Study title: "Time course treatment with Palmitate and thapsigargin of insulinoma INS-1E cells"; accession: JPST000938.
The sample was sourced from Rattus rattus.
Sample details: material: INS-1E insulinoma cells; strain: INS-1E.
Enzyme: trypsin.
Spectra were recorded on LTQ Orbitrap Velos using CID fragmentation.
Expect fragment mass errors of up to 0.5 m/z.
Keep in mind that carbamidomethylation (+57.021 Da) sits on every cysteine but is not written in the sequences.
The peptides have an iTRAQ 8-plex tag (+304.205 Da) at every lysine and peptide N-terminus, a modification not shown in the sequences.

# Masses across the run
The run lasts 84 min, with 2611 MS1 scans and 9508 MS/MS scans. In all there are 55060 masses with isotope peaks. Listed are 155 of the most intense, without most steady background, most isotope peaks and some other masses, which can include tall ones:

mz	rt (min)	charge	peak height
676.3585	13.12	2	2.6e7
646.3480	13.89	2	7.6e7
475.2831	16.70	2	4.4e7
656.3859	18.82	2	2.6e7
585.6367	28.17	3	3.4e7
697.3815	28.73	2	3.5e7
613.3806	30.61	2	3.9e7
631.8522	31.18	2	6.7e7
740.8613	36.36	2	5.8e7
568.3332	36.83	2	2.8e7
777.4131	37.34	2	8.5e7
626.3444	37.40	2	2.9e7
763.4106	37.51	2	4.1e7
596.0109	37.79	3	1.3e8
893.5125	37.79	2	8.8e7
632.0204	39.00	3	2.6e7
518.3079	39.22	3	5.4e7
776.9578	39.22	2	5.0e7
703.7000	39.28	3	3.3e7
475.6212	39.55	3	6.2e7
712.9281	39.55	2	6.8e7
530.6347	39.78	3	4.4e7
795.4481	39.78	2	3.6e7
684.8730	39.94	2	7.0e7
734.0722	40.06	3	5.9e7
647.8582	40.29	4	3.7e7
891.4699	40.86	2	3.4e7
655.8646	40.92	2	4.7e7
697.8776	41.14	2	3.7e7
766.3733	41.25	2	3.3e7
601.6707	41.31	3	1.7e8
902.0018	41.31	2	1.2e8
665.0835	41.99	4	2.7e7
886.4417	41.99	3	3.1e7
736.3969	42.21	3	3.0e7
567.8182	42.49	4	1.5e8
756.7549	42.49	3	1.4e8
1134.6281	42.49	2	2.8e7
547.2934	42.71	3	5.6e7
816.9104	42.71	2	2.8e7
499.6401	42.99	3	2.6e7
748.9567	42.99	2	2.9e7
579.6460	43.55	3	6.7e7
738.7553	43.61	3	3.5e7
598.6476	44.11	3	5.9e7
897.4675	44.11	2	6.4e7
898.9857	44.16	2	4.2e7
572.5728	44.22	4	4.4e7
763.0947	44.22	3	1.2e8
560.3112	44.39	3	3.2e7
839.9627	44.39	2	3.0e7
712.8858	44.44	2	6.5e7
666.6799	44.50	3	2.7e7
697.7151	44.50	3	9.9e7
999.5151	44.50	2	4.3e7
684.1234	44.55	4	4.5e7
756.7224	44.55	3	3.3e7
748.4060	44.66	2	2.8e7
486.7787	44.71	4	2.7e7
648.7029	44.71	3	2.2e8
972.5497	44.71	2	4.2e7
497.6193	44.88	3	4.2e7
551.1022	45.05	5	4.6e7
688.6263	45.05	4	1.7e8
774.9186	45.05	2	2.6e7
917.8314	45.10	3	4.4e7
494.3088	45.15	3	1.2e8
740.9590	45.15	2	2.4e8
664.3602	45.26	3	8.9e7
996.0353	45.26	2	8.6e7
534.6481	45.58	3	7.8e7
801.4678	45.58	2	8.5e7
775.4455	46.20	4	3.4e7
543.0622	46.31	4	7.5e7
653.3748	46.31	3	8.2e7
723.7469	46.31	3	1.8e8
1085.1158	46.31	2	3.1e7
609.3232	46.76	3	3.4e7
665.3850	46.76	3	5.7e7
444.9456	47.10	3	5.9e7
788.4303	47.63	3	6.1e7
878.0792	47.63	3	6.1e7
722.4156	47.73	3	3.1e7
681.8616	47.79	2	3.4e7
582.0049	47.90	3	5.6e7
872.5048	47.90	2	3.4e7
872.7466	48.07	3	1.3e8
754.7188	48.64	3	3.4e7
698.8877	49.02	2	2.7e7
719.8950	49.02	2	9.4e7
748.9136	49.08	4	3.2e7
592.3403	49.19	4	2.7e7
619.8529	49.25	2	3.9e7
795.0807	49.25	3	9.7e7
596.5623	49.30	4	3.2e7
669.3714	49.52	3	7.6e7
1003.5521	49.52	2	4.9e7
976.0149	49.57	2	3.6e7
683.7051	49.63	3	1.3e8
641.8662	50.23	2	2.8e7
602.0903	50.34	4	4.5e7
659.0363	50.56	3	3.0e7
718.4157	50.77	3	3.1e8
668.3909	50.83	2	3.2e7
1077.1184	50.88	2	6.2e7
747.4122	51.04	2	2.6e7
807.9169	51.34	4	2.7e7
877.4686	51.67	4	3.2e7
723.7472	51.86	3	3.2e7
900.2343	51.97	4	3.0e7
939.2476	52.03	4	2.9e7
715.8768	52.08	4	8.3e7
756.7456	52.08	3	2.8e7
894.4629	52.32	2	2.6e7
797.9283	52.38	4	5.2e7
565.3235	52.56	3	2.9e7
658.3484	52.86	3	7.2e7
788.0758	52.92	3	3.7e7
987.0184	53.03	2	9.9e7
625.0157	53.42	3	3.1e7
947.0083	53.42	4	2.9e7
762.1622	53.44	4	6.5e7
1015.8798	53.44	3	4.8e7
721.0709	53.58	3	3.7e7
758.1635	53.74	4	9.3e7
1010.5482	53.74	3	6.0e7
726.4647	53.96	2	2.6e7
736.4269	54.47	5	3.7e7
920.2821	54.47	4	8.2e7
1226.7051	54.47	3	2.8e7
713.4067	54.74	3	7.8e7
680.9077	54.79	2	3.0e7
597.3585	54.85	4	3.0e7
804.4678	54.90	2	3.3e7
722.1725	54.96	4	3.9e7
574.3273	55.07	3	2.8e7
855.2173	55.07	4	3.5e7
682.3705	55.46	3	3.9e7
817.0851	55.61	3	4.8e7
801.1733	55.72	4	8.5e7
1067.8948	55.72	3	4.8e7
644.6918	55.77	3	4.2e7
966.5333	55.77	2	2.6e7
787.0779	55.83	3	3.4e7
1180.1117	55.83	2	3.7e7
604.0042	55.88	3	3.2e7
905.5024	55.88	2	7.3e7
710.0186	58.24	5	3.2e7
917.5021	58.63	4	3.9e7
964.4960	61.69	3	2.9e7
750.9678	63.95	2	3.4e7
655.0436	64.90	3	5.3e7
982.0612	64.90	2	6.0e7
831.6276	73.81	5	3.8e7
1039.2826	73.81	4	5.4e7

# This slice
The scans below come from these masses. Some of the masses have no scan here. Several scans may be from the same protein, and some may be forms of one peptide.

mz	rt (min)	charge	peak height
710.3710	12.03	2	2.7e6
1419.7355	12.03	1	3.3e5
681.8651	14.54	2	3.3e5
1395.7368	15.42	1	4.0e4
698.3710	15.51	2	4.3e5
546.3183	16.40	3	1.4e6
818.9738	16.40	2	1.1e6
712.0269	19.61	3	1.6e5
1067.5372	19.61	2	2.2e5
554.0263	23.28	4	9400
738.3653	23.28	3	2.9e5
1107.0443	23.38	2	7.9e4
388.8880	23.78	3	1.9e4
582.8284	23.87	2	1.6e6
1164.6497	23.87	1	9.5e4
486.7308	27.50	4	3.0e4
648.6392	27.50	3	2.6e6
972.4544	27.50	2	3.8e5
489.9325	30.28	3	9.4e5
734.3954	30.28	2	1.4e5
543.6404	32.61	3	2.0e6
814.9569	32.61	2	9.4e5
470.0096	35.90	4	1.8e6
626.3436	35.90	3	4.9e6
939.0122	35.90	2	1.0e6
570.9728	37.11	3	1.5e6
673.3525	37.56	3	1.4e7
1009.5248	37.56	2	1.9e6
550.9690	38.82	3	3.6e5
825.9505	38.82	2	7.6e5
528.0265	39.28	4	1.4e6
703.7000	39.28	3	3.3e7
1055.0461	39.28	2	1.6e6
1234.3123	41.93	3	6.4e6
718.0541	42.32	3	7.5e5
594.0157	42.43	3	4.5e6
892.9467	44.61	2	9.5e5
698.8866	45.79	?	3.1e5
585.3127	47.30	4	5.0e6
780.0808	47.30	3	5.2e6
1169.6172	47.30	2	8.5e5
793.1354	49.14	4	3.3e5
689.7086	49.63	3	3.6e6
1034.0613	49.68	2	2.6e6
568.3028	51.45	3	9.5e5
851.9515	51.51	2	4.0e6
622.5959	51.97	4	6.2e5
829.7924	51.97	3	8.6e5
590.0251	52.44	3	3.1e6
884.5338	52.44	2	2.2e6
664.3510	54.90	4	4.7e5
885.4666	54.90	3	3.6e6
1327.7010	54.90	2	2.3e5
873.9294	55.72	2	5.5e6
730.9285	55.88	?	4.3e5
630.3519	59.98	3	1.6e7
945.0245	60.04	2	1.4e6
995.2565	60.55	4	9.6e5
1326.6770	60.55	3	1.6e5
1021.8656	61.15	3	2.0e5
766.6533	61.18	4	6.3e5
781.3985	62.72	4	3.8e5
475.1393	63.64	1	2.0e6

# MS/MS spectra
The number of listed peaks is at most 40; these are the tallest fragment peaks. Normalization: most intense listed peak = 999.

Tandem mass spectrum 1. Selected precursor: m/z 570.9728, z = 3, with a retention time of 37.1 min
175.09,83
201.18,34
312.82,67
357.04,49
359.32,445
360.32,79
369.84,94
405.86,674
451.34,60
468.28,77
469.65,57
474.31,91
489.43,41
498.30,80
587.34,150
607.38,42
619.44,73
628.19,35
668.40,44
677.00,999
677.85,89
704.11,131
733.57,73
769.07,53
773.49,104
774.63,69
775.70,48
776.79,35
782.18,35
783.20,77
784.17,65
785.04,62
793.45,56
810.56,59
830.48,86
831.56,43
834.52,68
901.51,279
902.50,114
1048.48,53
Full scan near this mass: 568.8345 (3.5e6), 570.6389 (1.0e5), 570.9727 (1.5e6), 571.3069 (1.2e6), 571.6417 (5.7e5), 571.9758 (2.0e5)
Best candidate: YRADAGGELDLAR (0.99)
Fragment ions:
ion	m/z
y1	175.09
b2++	312.82
y3	359.32
y3 isotope	360.32
b4++	405.86
y9++	451.34
b1	468.28
y4	474.31
b7-H2O++	489.43
b7++	498.30
y5	587.34
b2-NH3	607.38
b9++	619.44
b10++	677.00
b11++	733.57
b12++	769.07
y7	773.49
b4-NH3	793.45
b4	810.56
y8	830.48
y8 isotope	831.56
y9	901.51
y9 isotope	902.50

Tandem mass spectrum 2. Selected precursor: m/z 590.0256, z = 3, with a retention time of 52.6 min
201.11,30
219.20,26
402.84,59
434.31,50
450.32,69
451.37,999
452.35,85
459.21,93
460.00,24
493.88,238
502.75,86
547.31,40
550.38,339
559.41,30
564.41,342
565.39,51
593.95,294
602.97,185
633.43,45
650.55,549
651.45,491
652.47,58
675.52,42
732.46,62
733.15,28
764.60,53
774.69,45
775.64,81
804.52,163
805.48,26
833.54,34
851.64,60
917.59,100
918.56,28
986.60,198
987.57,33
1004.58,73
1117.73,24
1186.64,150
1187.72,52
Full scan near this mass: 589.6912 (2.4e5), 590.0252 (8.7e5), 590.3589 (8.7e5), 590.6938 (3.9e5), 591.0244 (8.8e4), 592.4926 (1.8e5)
Best candidate: ELQELSLSIK (0.99)
Fragment ions:
ion	m/z
b5-H2O++	450.32
y1	451.37
y1 isotope	452.35
b5++	459.21
b6-H2O++	493.88
b6++	502.75
b7-H2O++	550.38
b7++	559.41
y2	564.41
y2 isotope	565.39
b8-H2O++	593.95
y3-H2O	633.43
b9-H2O++	650.55
y3	651.45
y3 isotope	652.47
b3	675.52
y4	764.60
b4	804.52
b4 isotope	805.48
y5-H2O	833.54
y5	851.64
b5	917.59
b5 isotope	918.56
b6-H2O	986.60
b6	1004.58
b7	1117.73
b8-H2O	1186.64

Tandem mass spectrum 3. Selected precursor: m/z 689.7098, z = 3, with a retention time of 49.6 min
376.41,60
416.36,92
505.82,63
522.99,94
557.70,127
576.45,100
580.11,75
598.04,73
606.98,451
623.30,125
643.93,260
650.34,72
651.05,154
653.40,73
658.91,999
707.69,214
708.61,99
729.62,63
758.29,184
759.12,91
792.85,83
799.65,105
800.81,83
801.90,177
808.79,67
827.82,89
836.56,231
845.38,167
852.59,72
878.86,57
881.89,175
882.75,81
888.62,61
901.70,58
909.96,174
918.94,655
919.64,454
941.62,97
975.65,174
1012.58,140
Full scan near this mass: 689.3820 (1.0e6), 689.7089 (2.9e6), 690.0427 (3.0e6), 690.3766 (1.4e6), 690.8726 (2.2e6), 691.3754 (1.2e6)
Best candidate: SEGEFKQTSSFLV (0.98)
Fragment ions:
ion	m/z
y8++	606.98
b6++	643.93
y6	653.40
b8++	758.29
b9++	801.90
b10-H2O++ or b5-H2O	836.56
b10++	845.38
b11-H2O++	909.96
b11++	918.94
b12++	975.65

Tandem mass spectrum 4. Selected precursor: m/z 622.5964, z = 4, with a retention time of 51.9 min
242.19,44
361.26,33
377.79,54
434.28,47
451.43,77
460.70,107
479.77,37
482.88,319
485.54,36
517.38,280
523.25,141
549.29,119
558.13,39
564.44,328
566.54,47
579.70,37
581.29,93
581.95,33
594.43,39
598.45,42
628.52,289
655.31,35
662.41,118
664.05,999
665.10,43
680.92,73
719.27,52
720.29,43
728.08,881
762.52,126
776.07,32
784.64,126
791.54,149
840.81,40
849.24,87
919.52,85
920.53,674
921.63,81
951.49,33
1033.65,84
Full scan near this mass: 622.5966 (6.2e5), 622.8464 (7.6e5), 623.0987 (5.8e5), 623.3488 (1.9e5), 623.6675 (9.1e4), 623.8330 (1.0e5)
Best candidate: EDLEELQAQYPIRFK (0.99)
Fragment ions:
ion	m/z
y3++	377.79
y1	451.43
y5++	482.88
b6++	517.38
b2	549.29
y6++	564.44
b7++	581.29
y2	598.45
y7++	628.52
b3	662.41
y8++	664.05
b9++	680.92
y9++	728.08
b10++	762.52
y10++	784.64
b4	791.54
y11++	849.24
b5	920.53
b5 isotope	921.63
b6	1033.65

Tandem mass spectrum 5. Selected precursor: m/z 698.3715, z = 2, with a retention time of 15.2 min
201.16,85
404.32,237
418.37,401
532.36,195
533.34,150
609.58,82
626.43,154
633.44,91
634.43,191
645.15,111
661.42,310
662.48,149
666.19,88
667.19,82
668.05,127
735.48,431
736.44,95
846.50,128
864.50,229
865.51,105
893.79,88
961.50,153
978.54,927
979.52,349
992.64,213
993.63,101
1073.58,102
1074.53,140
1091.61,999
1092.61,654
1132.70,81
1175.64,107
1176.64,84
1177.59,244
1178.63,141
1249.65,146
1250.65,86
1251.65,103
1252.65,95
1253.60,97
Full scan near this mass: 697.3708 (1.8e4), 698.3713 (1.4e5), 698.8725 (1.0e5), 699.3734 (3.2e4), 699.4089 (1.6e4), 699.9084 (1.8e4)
Best candidate: LNETTETQR (0.99)
Fragment ions:
ion	m/z
y3	404.32
b1	418.37
b2	532.36
y4	533.34
a3	633.44
y5	634.43
b3	661.42
b3 isotope	662.48
y6	735.48
y6 isotope	736.44
b5-NH3 or y7-H2O	846.50
y7	864.50
y7 isotope	865.51
y8-NH3	961.50
y8	978.54
y8 isotope	979.52
b6	992.64
b6 isotope	993.63

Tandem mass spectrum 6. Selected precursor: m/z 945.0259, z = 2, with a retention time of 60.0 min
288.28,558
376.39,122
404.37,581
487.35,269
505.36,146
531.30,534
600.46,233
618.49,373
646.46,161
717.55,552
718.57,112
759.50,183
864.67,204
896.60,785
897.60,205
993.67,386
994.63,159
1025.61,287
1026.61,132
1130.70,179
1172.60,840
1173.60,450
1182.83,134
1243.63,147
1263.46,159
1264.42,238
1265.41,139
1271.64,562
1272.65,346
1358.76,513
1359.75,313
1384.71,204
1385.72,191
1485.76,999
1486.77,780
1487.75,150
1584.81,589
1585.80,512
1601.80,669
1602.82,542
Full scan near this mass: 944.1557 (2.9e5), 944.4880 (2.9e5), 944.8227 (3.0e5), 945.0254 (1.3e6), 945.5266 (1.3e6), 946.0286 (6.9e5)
Best candidate: VTLVFEHIDQDLR (0.99)
Fragment ions:
ion	m/z
y2	288.28
a1	376.39
b1	404.37
b2-H2O	487.35
b2	505.36
y4	531.30
b3-H2O	600.46
b3	618.49
y5	646.46
b4	717.55
b4 isotope	718.57
y6	759.50
b5	864.67
y7	896.60
y7 isotope	897.60
b6	993.67
b6 isotope	994.63
y8	1025.61
y8 isotope	1026.61
b7	1130.70
y9	1172.60
y9 isotope	1173.60
b8	1243.63
y10	1271.64
y10 isotope	1272.65
b9	1358.76
b9 isotope	1359.75
y11	1384.71
y11 isotope	1385.72
y12	1485.76
b11-NH3	1584.81
b11-NH3 isotope	1585.80
b11	1601.80
b11 isotope	1602.82

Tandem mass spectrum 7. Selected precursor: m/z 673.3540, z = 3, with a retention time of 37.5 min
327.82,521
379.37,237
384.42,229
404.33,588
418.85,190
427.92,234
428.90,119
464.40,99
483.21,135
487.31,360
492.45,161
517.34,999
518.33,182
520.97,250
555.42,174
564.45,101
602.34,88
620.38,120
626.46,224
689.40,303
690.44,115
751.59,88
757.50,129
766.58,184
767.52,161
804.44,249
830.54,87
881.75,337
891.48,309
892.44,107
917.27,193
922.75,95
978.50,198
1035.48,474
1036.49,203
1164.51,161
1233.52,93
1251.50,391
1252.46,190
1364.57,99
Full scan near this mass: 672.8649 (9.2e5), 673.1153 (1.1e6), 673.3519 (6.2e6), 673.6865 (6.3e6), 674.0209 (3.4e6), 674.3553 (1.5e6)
Best candidate: VIHLSEGSSDSDQAIR (0.99)
Fragment ions:
ion	m/z
b3++	327.82
b4++	384.42
b1	404.33
b5++	427.92
y4	487.31
b6++	492.45
b2	517.34
b7++	520.97
b8-H2O++	555.42
b8++	564.45
y5	602.34
a3 or y12++	626.46
y6	689.40
y6 isotope	690.44
y14++	751.59
b12-H2O++	757.50
b12++	766.58
y7	804.44
b13++	830.54
y8	891.48
y8 isotope	892.44
b15++	922.75
y9	978.50
y10	1035.48
y10 isotope	1036.49
y11	1164.51
y12-H2O	1233.52
y12	1251.50
y12 isotope	1252.46
y13	1364.57

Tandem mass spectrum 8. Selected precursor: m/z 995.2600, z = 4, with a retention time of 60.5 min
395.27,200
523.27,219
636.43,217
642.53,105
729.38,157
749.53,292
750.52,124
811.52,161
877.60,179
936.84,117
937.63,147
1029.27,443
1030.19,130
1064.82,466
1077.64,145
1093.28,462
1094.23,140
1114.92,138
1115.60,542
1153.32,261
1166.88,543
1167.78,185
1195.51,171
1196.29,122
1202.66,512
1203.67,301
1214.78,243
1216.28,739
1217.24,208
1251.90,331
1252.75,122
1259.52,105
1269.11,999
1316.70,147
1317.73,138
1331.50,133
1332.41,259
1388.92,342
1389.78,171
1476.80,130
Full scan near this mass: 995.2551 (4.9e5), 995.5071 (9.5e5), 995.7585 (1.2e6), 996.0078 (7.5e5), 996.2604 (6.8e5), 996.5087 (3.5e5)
Best candidate: KM[+15.9949]VNSVEGCAGDALAGFVACNPDLQLLQGYR (0.99)
Fragment ions:
ion	m/z
y3	395.27
y4	523.27
y5	636.43
b6++	642.53
y6	749.53
y6 isotope	750.52
y7	877.60
b14++	1029.27
b15++	1064.82
b16++	1093.28
b17++	1166.88
y10	1202.66
y10 isotope	1203.67
b18++	1216.28
b19++	1251.90
y11	1316.70
y11 isotope	1317.73
b21++	1388.92
y12	1476.80

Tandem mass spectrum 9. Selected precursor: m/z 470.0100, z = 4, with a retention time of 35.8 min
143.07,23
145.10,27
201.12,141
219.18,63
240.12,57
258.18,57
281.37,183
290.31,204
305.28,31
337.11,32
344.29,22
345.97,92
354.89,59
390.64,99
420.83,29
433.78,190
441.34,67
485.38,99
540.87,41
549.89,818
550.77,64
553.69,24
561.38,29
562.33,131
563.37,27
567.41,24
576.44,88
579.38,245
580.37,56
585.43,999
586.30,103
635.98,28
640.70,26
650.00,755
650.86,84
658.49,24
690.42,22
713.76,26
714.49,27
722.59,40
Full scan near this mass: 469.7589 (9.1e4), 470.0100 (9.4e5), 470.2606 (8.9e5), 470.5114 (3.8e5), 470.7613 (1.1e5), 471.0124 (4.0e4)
Best candidate: LHGLDEEAEQK (0.99)
Fragment ions:
ion	m/z
y2++	290.31
b5++	420.83
b6++	485.38
b7++	549.89
y2-H2O	561.38
y2-NH3	562.33
y2-NH3 isotope	563.37
y2	579.38
y2 isotope	580.37
b8++	585.43
b9++	650.00
y3-H2O	690.42

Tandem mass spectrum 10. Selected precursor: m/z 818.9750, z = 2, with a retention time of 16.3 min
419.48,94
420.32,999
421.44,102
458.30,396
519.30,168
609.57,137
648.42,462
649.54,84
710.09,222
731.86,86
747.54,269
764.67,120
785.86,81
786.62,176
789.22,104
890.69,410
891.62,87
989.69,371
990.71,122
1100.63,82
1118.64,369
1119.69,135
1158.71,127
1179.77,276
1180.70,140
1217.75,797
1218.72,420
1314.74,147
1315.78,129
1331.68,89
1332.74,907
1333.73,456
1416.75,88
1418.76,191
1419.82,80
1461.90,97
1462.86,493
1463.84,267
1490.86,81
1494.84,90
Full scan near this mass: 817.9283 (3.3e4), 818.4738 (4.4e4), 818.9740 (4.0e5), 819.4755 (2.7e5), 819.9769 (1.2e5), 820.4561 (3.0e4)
Best candidate: DVEVKPADR (0.99)
Fragment ions:
ion	m/z
b1	420.32
b1 isotope	421.44
y4	458.30
b2	519.30
y8++	609.57
b3	648.42
b3 isotope	649.54
b4	747.54
y5	890.69
y5 isotope	891.62
y6	989.69
y6 isotope	990.71
y7-H2O	1100.63
y7	1118.64
y7 isotope	1119.69
b5	1179.77
b5 isotope	1180.70
y8	1217.75
y8 isotope	1218.72
b8	1462.86
b8 isotope	1463.84

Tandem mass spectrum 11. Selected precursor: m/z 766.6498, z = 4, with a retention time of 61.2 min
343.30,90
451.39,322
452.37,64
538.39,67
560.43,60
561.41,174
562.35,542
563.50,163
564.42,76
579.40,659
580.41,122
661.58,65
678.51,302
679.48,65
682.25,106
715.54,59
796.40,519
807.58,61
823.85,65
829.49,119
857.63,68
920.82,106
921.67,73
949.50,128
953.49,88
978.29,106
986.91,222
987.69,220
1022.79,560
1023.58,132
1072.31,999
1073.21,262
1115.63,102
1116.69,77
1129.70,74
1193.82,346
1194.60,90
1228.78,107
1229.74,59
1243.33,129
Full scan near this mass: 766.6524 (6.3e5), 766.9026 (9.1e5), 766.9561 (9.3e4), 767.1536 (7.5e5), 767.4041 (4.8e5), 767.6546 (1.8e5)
Best candidate: ENLYEYGESFIHSVAVNEVQK (0.99)
Fragment ions:
ion	m/z
y1	451.39
y1 isotope	452.37
y2-H2O	561.41
y2-NH3	562.35
y2-NH3 isotope	563.50
y2	579.40
y2 isotope	580.41
y3	678.51
y3 isotope	679.48
y4	807.58
b5	953.49
b14-H2O++	978.29
b14++	986.91
b15++	1022.79
b16++	1072.31
b18++	1193.82
b19++	1243.33

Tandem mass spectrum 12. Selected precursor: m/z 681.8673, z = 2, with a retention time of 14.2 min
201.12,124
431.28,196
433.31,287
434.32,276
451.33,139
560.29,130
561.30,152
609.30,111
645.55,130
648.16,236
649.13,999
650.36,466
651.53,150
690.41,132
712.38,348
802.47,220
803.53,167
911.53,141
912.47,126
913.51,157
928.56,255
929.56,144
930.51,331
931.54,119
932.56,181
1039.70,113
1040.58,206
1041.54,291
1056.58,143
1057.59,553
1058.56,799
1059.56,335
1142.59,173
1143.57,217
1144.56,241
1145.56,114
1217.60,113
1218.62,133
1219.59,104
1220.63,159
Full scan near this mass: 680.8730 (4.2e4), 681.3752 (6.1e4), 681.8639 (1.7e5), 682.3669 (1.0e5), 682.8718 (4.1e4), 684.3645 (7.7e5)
Best candidate: QQELEQQR (0.98)
Fragment ions:
ion	m/z
y3	431.28
b1	433.31
y4	560.29
b2	561.30
b3	690.41
y6	802.47
b4	803.53
y7-NH3	913.51
y7	930.51
y7 isotope	931.54
b5	932.56

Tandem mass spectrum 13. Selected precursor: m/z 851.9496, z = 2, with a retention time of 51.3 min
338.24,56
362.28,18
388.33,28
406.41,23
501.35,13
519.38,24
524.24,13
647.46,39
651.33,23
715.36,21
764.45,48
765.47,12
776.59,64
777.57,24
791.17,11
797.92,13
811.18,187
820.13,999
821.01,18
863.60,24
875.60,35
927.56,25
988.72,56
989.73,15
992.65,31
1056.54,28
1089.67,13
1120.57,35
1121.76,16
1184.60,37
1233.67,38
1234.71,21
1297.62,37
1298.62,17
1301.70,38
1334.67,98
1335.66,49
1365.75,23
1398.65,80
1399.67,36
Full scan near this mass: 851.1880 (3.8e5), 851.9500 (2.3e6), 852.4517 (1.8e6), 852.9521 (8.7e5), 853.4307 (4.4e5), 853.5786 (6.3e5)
Best candidate: TLQEVLTM[+15.9949]EYR (0.99)
Fragment ions:
ion	m/z
y2	338.24
b1	406.41
b2-H2O	501.35
b2	519.38
b3	647.46
y5	715.36
b4	776.59
b4 isotope	777.57
b5	875.60
y7	927.56
b6	988.72
b6 isotope	989.73
y8	1056.54
b7	1089.67
y9	1184.60
y10	1297.62
y10 isotope	1298.62
b9	1365.75

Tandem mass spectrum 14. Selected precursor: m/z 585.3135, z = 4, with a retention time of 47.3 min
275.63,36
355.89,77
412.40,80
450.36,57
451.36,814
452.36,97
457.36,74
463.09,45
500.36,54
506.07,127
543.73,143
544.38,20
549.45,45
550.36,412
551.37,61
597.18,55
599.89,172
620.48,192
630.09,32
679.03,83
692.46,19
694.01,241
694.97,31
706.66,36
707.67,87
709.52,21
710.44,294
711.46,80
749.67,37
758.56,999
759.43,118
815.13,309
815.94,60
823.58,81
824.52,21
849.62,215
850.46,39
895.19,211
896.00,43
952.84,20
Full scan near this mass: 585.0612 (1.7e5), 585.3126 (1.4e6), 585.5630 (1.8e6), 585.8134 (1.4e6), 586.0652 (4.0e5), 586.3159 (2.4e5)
Best candidate: DAAHITPDNFELCVK (0.99)
Fragment ions:
ion	m/z
y3++	355.89
y4++	412.40
y1	451.36
y1 isotope	452.36
b6++	457.36
b7++	506.07
b3-H2O	544.38
y2	550.36
y2 isotope	551.37
b9++	620.48
y3-H2O	692.46
b10++	694.01
y3	710.44
y3 isotope	711.46
b11++	758.56
b12++	815.13
y4	823.58
y4 isotope	824.52
b13++	895.19

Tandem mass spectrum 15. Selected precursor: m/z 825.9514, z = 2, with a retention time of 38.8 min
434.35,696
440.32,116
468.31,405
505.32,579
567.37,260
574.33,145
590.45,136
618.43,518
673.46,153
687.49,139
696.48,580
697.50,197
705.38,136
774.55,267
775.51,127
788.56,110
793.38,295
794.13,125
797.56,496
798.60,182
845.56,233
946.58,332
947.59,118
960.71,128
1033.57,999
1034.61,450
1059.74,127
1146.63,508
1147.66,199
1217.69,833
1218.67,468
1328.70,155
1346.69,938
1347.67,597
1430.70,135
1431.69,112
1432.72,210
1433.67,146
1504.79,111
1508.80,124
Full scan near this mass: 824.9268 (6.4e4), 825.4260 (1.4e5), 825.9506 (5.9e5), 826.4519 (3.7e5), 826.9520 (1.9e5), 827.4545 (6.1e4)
Best candidate: EALSTATVQAAER (0.99)
Fragment ions:
ion	m/z
b1	434.35
b2	505.32
y5	574.33
a3	590.45
b3	618.43
y6	673.46
b4-H2O	687.49
b4	705.38
y7	774.55
y7 isotope	775.51
b5-H2O	788.56
y8	845.56
y9	946.58
y9 isotope	947.59
y10	1033.57
y10 isotope	1034.61
b8-H2O	1059.74
y11	1146.63
y11 isotope	1147.66
y12	1217.69
y12 isotope	1218.67

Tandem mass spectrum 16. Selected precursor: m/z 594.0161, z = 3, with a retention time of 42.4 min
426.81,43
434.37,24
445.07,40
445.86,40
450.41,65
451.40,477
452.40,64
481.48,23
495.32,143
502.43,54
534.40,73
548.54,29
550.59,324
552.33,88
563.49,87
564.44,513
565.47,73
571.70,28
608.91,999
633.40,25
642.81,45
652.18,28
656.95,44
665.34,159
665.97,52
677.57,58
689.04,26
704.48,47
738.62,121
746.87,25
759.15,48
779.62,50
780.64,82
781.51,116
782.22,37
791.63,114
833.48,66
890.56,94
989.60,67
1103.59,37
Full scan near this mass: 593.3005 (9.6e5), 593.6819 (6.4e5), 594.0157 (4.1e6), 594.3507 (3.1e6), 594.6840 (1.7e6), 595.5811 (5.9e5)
Best candidate: EQAAEGVNLIK (0.99)
Fragment ions:
ion	m/z
y1	451.40
y1 isotope	452.40
b7++	495.32
a2	534.40
b8++	552.33
y2	564.44
b9++	608.91
b3	633.40
y3	677.57
b4	704.48
y4	791.63
b5	833.48
b6	890.56
b7	989.60
b8	1103.59

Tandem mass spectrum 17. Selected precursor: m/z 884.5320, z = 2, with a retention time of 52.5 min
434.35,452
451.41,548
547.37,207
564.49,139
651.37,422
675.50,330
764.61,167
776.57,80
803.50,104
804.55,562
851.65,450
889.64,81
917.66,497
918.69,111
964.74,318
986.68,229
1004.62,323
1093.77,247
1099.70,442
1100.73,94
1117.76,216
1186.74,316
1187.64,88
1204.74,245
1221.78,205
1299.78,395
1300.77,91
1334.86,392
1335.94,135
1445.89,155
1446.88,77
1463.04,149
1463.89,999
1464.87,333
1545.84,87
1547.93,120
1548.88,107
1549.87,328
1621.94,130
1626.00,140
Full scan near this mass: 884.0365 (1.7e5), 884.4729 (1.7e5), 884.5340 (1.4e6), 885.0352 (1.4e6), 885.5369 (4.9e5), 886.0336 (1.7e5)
Same neutral mass as scan 2, at another charge and at about the same time. Shared peaks include that scan's b5, b6, b7, y1, y2, y3, y4 and y5.
Best candidate: ELQELSLSIK (0.99)
Fragment ions:
ion	m/z
b1	434.35
y1	451.41
y2	564.49
y3	651.37
b3	675.50
y4	764.61
a4	776.57
b4	804.55
y5	851.65
a5	889.64
b5	917.66
b5 isotope	918.69
y6	964.74
b6-H2O	986.68
b6	1004.62
y7	1093.77
b7-H2O	1099.70
b7	1117.76
b8-H2O	1186.74
b8-H2O isotope	1187.64
b8	1204.74
y8	1221.78
b9-H2O	1299.78
b9-H2O isotope	1300.77
y9	1334.86
y9 isotope	1335.94

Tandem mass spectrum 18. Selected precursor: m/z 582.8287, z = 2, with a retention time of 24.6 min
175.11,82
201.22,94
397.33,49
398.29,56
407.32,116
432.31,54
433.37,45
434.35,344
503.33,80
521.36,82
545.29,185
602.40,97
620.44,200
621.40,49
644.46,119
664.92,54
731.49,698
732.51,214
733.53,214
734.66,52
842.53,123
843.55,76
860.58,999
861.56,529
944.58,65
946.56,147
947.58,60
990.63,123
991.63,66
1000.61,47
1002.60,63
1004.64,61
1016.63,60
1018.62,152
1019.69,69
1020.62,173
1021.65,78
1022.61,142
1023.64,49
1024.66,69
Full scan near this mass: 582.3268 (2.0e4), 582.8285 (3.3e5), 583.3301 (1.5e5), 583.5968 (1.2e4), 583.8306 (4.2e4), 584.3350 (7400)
Best candidate: ESVIQER (0.99)
Fragment ions:
ion	m/z
y1	175.11
y3	432.31
b1	434.35
b2-H2O	503.33
b2	521.36
y4	545.29
b3-H2O	602.40
b3	620.44
b3 isotope	621.40
y5	644.46
y6	731.49
y6 isotope	732.51
b4	733.53
b4 isotope	734.66
b6	990.63
b6 isotope	991.63

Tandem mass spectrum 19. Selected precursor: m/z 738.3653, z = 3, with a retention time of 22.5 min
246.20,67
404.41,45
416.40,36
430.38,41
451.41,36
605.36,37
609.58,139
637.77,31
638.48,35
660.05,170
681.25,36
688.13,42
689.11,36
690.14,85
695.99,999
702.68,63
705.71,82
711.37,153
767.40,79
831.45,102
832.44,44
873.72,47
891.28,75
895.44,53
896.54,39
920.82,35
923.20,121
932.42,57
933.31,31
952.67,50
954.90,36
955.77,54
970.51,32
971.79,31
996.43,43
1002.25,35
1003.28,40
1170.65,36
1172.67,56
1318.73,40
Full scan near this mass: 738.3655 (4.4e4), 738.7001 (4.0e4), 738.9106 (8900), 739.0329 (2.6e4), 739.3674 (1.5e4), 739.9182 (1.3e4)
Best candidate: VARVEQTETPEM[+15.9949]M[+15.9949]EAR (0.90)
Fragment ions:
ion	m/z
y2	246.20
b1	404.41
b5++	430.38
b8++	609.58
b9++	660.05
y7	895.44
b6-NH3	970.51
y8	996.43
b9	1318.73

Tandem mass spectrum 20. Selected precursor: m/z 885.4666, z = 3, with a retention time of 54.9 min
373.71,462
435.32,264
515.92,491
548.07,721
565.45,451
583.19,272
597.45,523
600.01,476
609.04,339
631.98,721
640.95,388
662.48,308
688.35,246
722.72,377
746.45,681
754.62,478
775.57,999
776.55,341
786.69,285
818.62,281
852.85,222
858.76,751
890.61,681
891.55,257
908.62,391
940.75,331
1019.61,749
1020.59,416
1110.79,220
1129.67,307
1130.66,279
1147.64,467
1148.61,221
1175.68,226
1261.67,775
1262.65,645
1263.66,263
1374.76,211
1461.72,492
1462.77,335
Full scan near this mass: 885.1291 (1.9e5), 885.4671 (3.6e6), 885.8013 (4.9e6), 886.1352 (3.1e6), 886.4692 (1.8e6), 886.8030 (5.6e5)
Best candidate: GRLDSM[+15.9949]NVSLNQEDLNLLFR (0.99)
Fragment ions:
ion	m/z
b4++	373.71
y3	435.32
b7++ or y4	548.07
b8++	597.45
b9++	640.95
y5	662.48
y11++ or b10-H2O++	688.35
b4	746.45
b11++	754.62
y6	775.57
y6 isotope	776.55
b12++	818.62
y7	890.61
y7 isotope	891.55
b14++	940.75
y8	1019.61
y8 isotope	1020.59
b17++	1110.79
y9	1147.64
y9 isotope	1148.61
b8-H2O	1175.68
y10	1261.67
y10 isotope	1262.65
y11	1374.76
y12	1461.72
y12 isotope	1462.77

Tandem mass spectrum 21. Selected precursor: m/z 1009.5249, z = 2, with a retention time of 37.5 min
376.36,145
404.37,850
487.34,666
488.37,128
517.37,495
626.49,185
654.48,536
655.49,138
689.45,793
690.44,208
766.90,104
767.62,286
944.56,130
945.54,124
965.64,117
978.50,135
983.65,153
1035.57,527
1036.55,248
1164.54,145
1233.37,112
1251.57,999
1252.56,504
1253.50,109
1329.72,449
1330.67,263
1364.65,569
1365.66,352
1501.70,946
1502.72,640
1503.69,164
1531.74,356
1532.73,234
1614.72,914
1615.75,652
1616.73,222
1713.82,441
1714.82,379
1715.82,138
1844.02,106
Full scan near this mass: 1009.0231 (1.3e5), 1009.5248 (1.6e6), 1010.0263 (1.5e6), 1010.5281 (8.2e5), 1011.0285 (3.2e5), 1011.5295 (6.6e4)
Same neutral mass as scan 7, in a different charge state and at about the same time. Shared peaks include scan 7's b2, y4, y6, y9, y10, y11, y12 and y13.
Best candidate: VIHLSEGSSDSDQAIR (0.99)
Fragment ions:
ion	m/z
a1	376.36
b1	404.37
y4	487.34
y4 isotope	488.37
b2	517.37
a3	626.49
b3	654.48
b3 isotope	655.49
y6	689.45
y6 isotope	690.44
b4	767.62
b6-H2O	965.64
y9	978.50
b6	983.65
y10	1035.57
y10 isotope	1036.55
y11	1164.54
y12	1251.57
y12 isotope	1252.56
b10	1329.72
b10 isotope	1330.67
y13	1364.65
y13 isotope	1365.66
y14	1501.70
y14 isotope	1502.72
b12	1531.74
b12 isotope	1532.73
y15	1614.72
y15 isotope	1615.75
b14-NH3	1713.82
b14-NH3 isotope	1714.82
b15	1844.02

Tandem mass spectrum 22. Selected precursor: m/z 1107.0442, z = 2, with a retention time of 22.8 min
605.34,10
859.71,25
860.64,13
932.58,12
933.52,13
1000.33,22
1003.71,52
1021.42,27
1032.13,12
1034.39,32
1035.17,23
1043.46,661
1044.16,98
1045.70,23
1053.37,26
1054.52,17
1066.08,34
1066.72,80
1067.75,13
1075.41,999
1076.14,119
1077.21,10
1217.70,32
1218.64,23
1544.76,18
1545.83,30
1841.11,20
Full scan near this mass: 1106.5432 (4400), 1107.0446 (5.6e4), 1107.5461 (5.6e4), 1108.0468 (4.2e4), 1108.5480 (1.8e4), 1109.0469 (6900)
Best candidate: VARVEQTETPEM[+15.9949]M[+15.9949]EAR (0.60) / something unlisted (0.40)
Fragment ions:
ion	m/z
b5	859.71
b5 isotope	860.64
b8	1217.70
b8 isotope	1218.64
b11	1544.76

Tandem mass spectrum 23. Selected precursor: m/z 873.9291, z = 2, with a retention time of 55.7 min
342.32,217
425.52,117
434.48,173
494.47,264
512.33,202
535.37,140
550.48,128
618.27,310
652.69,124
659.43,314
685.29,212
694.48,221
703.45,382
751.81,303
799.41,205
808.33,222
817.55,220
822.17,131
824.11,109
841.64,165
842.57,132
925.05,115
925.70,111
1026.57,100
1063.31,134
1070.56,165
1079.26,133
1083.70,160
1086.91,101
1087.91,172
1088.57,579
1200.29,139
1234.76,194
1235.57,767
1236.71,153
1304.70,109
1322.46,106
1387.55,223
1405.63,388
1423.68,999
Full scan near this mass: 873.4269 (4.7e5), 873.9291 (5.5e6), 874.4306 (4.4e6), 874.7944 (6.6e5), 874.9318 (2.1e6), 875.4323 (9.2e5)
Best candidate: no confident match

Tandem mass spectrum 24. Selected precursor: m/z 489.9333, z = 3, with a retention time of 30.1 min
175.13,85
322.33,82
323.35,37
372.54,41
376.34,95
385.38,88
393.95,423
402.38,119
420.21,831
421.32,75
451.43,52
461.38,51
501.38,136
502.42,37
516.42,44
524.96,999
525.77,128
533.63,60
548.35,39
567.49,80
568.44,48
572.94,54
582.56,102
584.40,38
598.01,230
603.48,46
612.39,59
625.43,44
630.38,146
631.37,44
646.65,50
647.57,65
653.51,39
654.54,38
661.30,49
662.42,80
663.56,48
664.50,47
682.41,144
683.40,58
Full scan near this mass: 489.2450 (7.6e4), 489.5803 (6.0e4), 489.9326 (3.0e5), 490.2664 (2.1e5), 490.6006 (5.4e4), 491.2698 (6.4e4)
Best candidate: DFDREVQVR (0.99)
Fragment ions:
ion	m/z
y1	175.13
y6++	393.95
y3	402.38
b1 or b4++	420.21
y7++	451.43
y4	501.38
y4 isotope	502.42
y8++	524.96
b2	567.49
b7++	598.01
y5-H2O	612.39
y5	630.38
y5 isotope	631.37
b8++	647.57
b3	682.41
b3 isotope	683.40

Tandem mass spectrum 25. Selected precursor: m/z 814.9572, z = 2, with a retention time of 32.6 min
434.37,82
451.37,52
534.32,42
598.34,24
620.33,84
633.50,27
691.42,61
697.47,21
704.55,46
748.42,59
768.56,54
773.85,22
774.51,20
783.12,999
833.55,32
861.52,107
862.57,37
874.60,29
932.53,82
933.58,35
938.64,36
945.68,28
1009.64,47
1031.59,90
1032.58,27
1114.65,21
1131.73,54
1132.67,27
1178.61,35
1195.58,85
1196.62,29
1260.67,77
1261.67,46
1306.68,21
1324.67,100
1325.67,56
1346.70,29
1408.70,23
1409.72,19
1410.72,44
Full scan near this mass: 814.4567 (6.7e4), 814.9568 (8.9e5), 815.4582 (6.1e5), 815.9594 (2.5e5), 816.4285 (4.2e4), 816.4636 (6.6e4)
Best candidate: EGEAGIAVM[+15.9949]K (0.99)
Fragment ions:
ion	m/z
b1 or y1-NH3	434.37
y1	451.37
b3	620.33
b4	691.42
y3	697.47
b5	748.42
y4	768.56
a6	833.55
b6	861.52
b6 isotope	862.57
b7	932.53
b7 isotope	933.58
y6	938.64
y7	1009.64
b8	1031.59
b8 isotope	1032.58
b9	1178.61
y9	1195.58
y9 isotope	1196.62

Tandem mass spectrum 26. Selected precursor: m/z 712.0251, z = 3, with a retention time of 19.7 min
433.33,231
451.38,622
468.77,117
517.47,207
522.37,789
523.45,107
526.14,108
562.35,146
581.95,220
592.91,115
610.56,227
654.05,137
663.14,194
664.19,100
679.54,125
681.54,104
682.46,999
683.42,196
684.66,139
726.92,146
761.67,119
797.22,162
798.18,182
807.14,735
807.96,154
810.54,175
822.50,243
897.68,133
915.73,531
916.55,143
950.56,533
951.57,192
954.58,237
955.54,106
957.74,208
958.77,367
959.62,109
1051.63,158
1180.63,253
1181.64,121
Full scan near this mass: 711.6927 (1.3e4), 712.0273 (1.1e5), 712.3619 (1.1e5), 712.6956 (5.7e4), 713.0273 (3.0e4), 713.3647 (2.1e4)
Best candidate: QEM[+15.9949]LQTEGSQCAK (0.99)
Fragment ions:
ion	m/z
b1	433.33
y1	451.38
y6-H2O++	468.77
b6-H2O++	517.47
y2	522.37
y2 isotope	523.45
b2	562.35
b7-H2O++	581.95
y8++	592.91
b8-H2O++	610.56
b9-H2O++	654.05
b9++	663.14
y3	682.46
y3 isotope	683.42
b10++	726.92
b11++	807.14
y4	810.54
b4	822.50
y5	897.68
b5	950.56
b5 isotope	951.57
y6	954.58
y6 isotope	955.54
b6	1051.63
b7	1180.63
b7 isotope	1181.64

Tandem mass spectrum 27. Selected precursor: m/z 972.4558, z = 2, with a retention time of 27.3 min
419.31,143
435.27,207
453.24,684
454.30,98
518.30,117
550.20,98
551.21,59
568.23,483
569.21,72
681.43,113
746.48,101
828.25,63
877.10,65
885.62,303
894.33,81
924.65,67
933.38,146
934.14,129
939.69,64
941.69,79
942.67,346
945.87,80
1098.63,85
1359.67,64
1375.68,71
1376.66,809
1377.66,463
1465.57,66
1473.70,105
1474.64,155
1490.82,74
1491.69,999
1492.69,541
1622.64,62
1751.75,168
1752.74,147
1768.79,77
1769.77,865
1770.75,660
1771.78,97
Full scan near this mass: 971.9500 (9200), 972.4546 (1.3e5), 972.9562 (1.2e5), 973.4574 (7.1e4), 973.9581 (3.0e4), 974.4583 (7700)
Best candidate: NVYSSSRYDDYDR (0.99)
Fragment ions:
ion	m/z
b1	419.31
y3-H2O	435.27
y3	453.24
y3 isotope	454.30
b2	518.30
y4-H2O	550.20
y4	568.23
y4 isotope	569.21
b3	681.43
b10++	746.48
y6-H2O	828.25
b12++	885.62
b6-H2O	924.65
b6	942.67
b7	1098.63
b9-NH3	1359.67
b9	1376.66
b9 isotope	1377.66
b10-H2O	1473.70
b10-NH3	1474.64
b10	1491.69
b10 isotope	1492.69
b12-H2O	1751.75
b12	1769.77
b12 isotope	1770.75

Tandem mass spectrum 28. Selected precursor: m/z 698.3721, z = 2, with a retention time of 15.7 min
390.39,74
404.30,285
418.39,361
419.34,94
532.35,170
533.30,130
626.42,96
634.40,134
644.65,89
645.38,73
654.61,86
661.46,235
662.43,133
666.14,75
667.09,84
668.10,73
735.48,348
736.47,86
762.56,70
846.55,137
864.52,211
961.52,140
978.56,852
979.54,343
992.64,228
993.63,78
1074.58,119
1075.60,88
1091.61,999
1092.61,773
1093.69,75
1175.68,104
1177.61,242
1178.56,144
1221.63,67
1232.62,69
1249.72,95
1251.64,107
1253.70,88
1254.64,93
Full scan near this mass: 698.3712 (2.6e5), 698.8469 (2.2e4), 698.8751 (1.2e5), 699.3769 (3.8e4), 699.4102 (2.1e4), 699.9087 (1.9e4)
Same precursor as scan 5 and at about the same time. Recurring here: scan 5's b3, b6, y3, y4, y5, y6, y7 and y8.
Best candidate: LNETTETQR (0.99)
Fragment ions:
ion	m/z
a1	390.39
y3	404.30
b1	418.39
b1 isotope	419.34
b2	532.35
y4	533.30
y5	634.40
b3	661.46
b3 isotope	662.43
y6	735.48
y6 isotope	736.47
b4	762.56
b5-NH3	846.55
y7	864.52
y8-NH3	961.52
y8	978.56
y8 isotope	979.54
b6	992.64
b6 isotope	993.63
b7	1093.69
b8	1221.63

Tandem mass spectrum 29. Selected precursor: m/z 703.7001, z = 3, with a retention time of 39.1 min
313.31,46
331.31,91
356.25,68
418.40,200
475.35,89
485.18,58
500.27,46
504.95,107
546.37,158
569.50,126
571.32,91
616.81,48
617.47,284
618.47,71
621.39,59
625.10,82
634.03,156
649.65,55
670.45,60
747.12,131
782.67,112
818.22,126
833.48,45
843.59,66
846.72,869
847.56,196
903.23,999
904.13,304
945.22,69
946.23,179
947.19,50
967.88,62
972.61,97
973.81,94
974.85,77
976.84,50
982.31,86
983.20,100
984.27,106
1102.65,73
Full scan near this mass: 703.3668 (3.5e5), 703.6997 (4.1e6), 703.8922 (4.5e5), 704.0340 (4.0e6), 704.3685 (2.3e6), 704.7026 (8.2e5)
Best candidate: LGAAPEEESAYVAGERR (0.99)
Fragment ions:
ion	m/z
y2-H2O	313.31
y2	331.31
b1	418.40
b2	475.35
y4-NH3	500.27
y9++	504.95
b3	546.37
y10++	569.50
y5-NH3	571.32
b4	617.47
b4 isotope	618.47
b10-H2O++	621.39
y11-H2O++	625.10
y11++	634.03
y6-NH3	670.45
y13++	747.12
y14++	782.67
y15++	818.22
y7-NH3	833.48
b6	843.59
y16++	846.72
b7	972.61

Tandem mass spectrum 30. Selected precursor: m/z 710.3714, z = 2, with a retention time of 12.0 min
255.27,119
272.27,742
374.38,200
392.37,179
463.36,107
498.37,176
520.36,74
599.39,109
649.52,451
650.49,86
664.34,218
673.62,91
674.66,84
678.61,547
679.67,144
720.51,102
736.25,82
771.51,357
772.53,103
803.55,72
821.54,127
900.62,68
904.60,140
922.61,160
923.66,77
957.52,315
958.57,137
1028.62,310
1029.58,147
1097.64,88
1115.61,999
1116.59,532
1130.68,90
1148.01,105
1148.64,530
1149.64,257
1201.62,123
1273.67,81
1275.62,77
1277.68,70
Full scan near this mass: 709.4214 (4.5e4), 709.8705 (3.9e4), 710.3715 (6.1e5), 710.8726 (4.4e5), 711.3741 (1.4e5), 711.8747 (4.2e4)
Best candidate: SAGEATTPEPR (0.99)
Fragment ions:
ion	m/z
y2-NH3	255.27
y2	272.27
b1	392.37
b2	463.36
y4	498.37
b3	520.36
y5	599.39
b4	649.52
b4 isotope	650.49
b5	720.51
y7	771.51
y7 isotope	772.53
b6-H2O	803.55
b6	821.54
y8	900.62
b7-H2O	904.60
b7	922.61
b7 isotope	923.66
y9	957.52
y9 isotope	958.57
y10	1028.62
y10 isotope	1029.58
b9-H2O	1130.68
b9	1148.64
b9 isotope	1149.64

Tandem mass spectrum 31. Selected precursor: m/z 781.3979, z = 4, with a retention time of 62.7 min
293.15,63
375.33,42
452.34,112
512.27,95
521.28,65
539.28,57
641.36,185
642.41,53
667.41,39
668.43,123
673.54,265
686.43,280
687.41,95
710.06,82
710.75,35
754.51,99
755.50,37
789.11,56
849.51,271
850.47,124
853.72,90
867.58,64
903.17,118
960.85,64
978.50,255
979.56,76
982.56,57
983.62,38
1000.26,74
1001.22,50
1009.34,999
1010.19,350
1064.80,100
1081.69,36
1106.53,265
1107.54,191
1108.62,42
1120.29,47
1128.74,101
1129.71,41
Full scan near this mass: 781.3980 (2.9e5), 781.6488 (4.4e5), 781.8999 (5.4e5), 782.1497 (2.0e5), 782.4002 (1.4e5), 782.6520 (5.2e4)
Best candidate: FSFYEQPDVEGHTSIVDLIEHSIR (0.99)
Fragment ions:
ion	m/z
y3	375.33
b1	452.34
y4	512.27
b2-H2O	521.28
b2	539.28
y5	641.36
y5 isotope	642.41
b3-H2O	668.43
b3	686.43
b3 isotope	687.41
y6	754.51
y6 isotope	755.50
y14++	789.11
b4	849.51
b4 isotope	850.47
y15++	853.72
y7	867.58
y16++	903.17
b5	978.50
b5 isotope	979.56
y8	982.56
y8 isotope	983.62
y18++	1009.34
y9	1081.69
b6	1106.53
b6 isotope	1107.54
b17++ or y20-H2O++	1128.74

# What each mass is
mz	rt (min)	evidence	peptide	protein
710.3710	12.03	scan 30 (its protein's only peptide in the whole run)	SAGEATTPEPR	Wfs1 (rests on one peptide)
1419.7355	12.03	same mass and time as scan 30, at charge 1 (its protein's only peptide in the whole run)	SAGEATTPEPR	Wfs1 (rests on one peptide)
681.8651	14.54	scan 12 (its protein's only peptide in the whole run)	QQELEQQR	Hdac5 (rests on one peptide)
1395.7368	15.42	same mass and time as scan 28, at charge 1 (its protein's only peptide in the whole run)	LNETTETQR	Sstr2 (rests on one peptide)
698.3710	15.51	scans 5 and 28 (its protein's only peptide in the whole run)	LNETTETQR	Sstr2 (rests on one peptide)
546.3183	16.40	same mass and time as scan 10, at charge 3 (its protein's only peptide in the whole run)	DVEVKPADR	Man1b1 (rests on one peptide)
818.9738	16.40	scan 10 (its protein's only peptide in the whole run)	DVEVKPADR	Man1b1 (rests on one peptide)
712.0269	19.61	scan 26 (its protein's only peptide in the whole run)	QEM[+15.9949]LQTEGSQCAK	Atp6v1h (rests on one peptide)
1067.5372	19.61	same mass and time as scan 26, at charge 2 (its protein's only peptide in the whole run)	QEM[+15.9949]LQTEGSQCAK	Atp6v1h (rests on one peptide)
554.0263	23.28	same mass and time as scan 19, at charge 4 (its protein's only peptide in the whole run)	VARVEQTETPEM[+15.9949]M[+15.9949]EAR	Msh6 (rests on one peptide)
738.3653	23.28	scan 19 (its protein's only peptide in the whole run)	VARVEQTETPEM[+15.9949]M[+15.9949]EAR	Msh6 (rests on one peptide)
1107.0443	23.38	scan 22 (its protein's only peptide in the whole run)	VARVEQTETPEM[+15.9949]M[+15.9949]EAR (uncertain)	Msh6, if the peptide is right (rests on one peptide)
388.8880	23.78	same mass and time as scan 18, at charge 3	ESVIQER	Peg3
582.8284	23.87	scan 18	ESVIQER	Peg3
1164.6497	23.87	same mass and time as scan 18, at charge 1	ESVIQER	Peg3
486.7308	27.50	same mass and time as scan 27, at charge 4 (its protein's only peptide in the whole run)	NVYSSSRYDDYDR	Srsf10 (rests on one peptide)
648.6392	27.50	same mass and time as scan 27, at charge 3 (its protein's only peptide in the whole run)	NVYSSSRYDDYDR	Srsf10 (rests on one peptide)
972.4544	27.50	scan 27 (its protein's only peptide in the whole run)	NVYSSSRYDDYDR	Srsf10 (rests on one peptide)
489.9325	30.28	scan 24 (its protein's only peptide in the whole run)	DFDREVQVR	Cdca8 (rests on one peptide)
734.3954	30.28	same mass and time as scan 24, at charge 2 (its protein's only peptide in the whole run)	DFDREVQVR	Cdca8 (rests on one peptide)
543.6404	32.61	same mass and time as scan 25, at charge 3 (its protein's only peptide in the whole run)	EGEAGIAVM[+15.9949]K	Eci1 (rests on one peptide)
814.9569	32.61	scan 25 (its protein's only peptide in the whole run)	EGEAGIAVM[+15.9949]K	Eci1 (rests on one peptide)
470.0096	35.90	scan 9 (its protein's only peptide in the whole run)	LHGLDEEAEQK	Mcm4 (rests on one peptide)
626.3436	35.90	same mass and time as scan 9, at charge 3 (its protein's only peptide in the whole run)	LHGLDEEAEQK	Mcm4 (rests on one peptide)
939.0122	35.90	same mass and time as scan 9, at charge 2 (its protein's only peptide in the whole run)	LHGLDEEAEQK	Mcm4 (rests on one peptide)
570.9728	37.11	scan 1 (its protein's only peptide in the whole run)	YRADAGGELDLAR	Acot2 (rests on one peptide)
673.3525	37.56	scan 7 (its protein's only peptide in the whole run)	VIHLSEGSSDSDQAIR	Fam234a (rests on one peptide)
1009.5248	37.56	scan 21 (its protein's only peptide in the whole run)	VIHLSEGSSDSDQAIR	Fam234a (rests on one peptide)
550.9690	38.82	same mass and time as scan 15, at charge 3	EALSTATVQAAER	Vps13c
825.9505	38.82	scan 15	EALSTATVQAAER	Vps13c
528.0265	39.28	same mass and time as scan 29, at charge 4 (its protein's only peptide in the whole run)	LGAAPEEESAYVAGERR	Nsfl1c (rests on one peptide)
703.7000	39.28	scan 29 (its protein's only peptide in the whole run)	LGAAPEEESAYVAGERR	Nsfl1c (rests on one peptide)
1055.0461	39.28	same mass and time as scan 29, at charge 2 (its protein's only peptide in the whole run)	LGAAPEEESAYVAGERR	Nsfl1c (rests on one peptide)
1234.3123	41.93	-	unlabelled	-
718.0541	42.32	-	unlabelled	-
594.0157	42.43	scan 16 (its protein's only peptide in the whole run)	EQAAEGVNLIK	Mrps22 (rests on one peptide)
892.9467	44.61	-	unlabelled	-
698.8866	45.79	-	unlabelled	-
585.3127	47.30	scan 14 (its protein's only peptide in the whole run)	DAAHITPDNFELCVK	Gbf1 (rests on one peptide)
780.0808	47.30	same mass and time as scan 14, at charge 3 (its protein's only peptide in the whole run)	DAAHITPDNFELCVK	Gbf1 (rests on one peptide)
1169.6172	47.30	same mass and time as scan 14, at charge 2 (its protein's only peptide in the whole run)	DAAHITPDNFELCVK	Gbf1 (rests on one peptide)
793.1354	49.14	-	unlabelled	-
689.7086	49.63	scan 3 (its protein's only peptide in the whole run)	SEGEFKQTSSFLV	F11r (rests on one peptide)
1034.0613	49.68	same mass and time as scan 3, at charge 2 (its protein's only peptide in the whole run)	SEGEFKQTSSFLV	F11r (rests on one peptide)
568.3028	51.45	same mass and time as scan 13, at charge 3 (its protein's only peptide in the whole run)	TLQEVLTM[+15.9949]EYR	Hibch (rests on one peptide)
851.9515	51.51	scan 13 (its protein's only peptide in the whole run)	TLQEVLTM[+15.9949]EYR	Hibch (rests on one peptide)
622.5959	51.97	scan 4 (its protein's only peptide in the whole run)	EDLEELQAQYPIRFK	Cyb5r1 (rests on one peptide)
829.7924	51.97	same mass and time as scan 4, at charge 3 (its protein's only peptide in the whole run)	EDLEELQAQYPIRFK	Cyb5r1 (rests on one peptide)
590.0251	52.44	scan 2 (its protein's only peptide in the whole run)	ELQELSLSIK	Ufl1 (rests on one peptide)
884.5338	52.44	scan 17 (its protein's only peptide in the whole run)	ELQELSLSIK	Ufl1 (rests on one peptide)
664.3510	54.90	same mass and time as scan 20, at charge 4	GRLDSM[+15.9949]NVSLNQEDLNLLFR	Vps13c
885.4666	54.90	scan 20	GRLDSM[+15.9949]NVSLNQEDLNLLFR	Vps13c
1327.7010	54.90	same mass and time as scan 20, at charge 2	GRLDSM[+15.9949]NVSLNQEDLNLLFR	Vps13c
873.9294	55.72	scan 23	unlabelled	-
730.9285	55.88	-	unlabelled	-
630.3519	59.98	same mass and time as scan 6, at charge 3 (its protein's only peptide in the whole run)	VTLVFEHIDQDLR	Cdk4 (rests on one peptide)
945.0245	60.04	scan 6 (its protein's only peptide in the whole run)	VTLVFEHIDQDLR	Cdk4 (rests on one peptide)
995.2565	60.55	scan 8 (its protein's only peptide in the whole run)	KM[+15.9949]VNSVEGCAGDALAGFVACNPDLQLLQGYR	Tkfc (rests on one peptide)
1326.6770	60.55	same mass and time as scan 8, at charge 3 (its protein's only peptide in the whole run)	KM[+15.9949]VNSVEGCAGDALAGFVACNPDLQLLQGYR	Tkfc (rests on one peptide)
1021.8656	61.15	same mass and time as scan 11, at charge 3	ENLYEYGESFIHSVAVNEVQK	Peg3
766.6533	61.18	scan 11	ENLYEYGESFIHSVAVNEVQK	Peg3
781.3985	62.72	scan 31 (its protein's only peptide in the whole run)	FSFYEQPDVEGHTSIVDLIEHSIR	Socs6 (rests on one peptide)
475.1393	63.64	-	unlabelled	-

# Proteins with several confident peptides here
- Scans 11 and 18: 2 peptides of Paternally-expressed gene 3 protein (Peg3, A0A8I5Y6D0, Rattus norvegicus). These scans cover residues 315-321 and 431-451 of its 1660 residues.
- Scans 15 and 20: 2 peptides of Vacuolar protein sorting 13 homolog C (Vps13c, A0A8I5ZMR7, Rattus norvegicus). These scans cover residues 1321-1340 and 1701-1713 of its 3718 residues.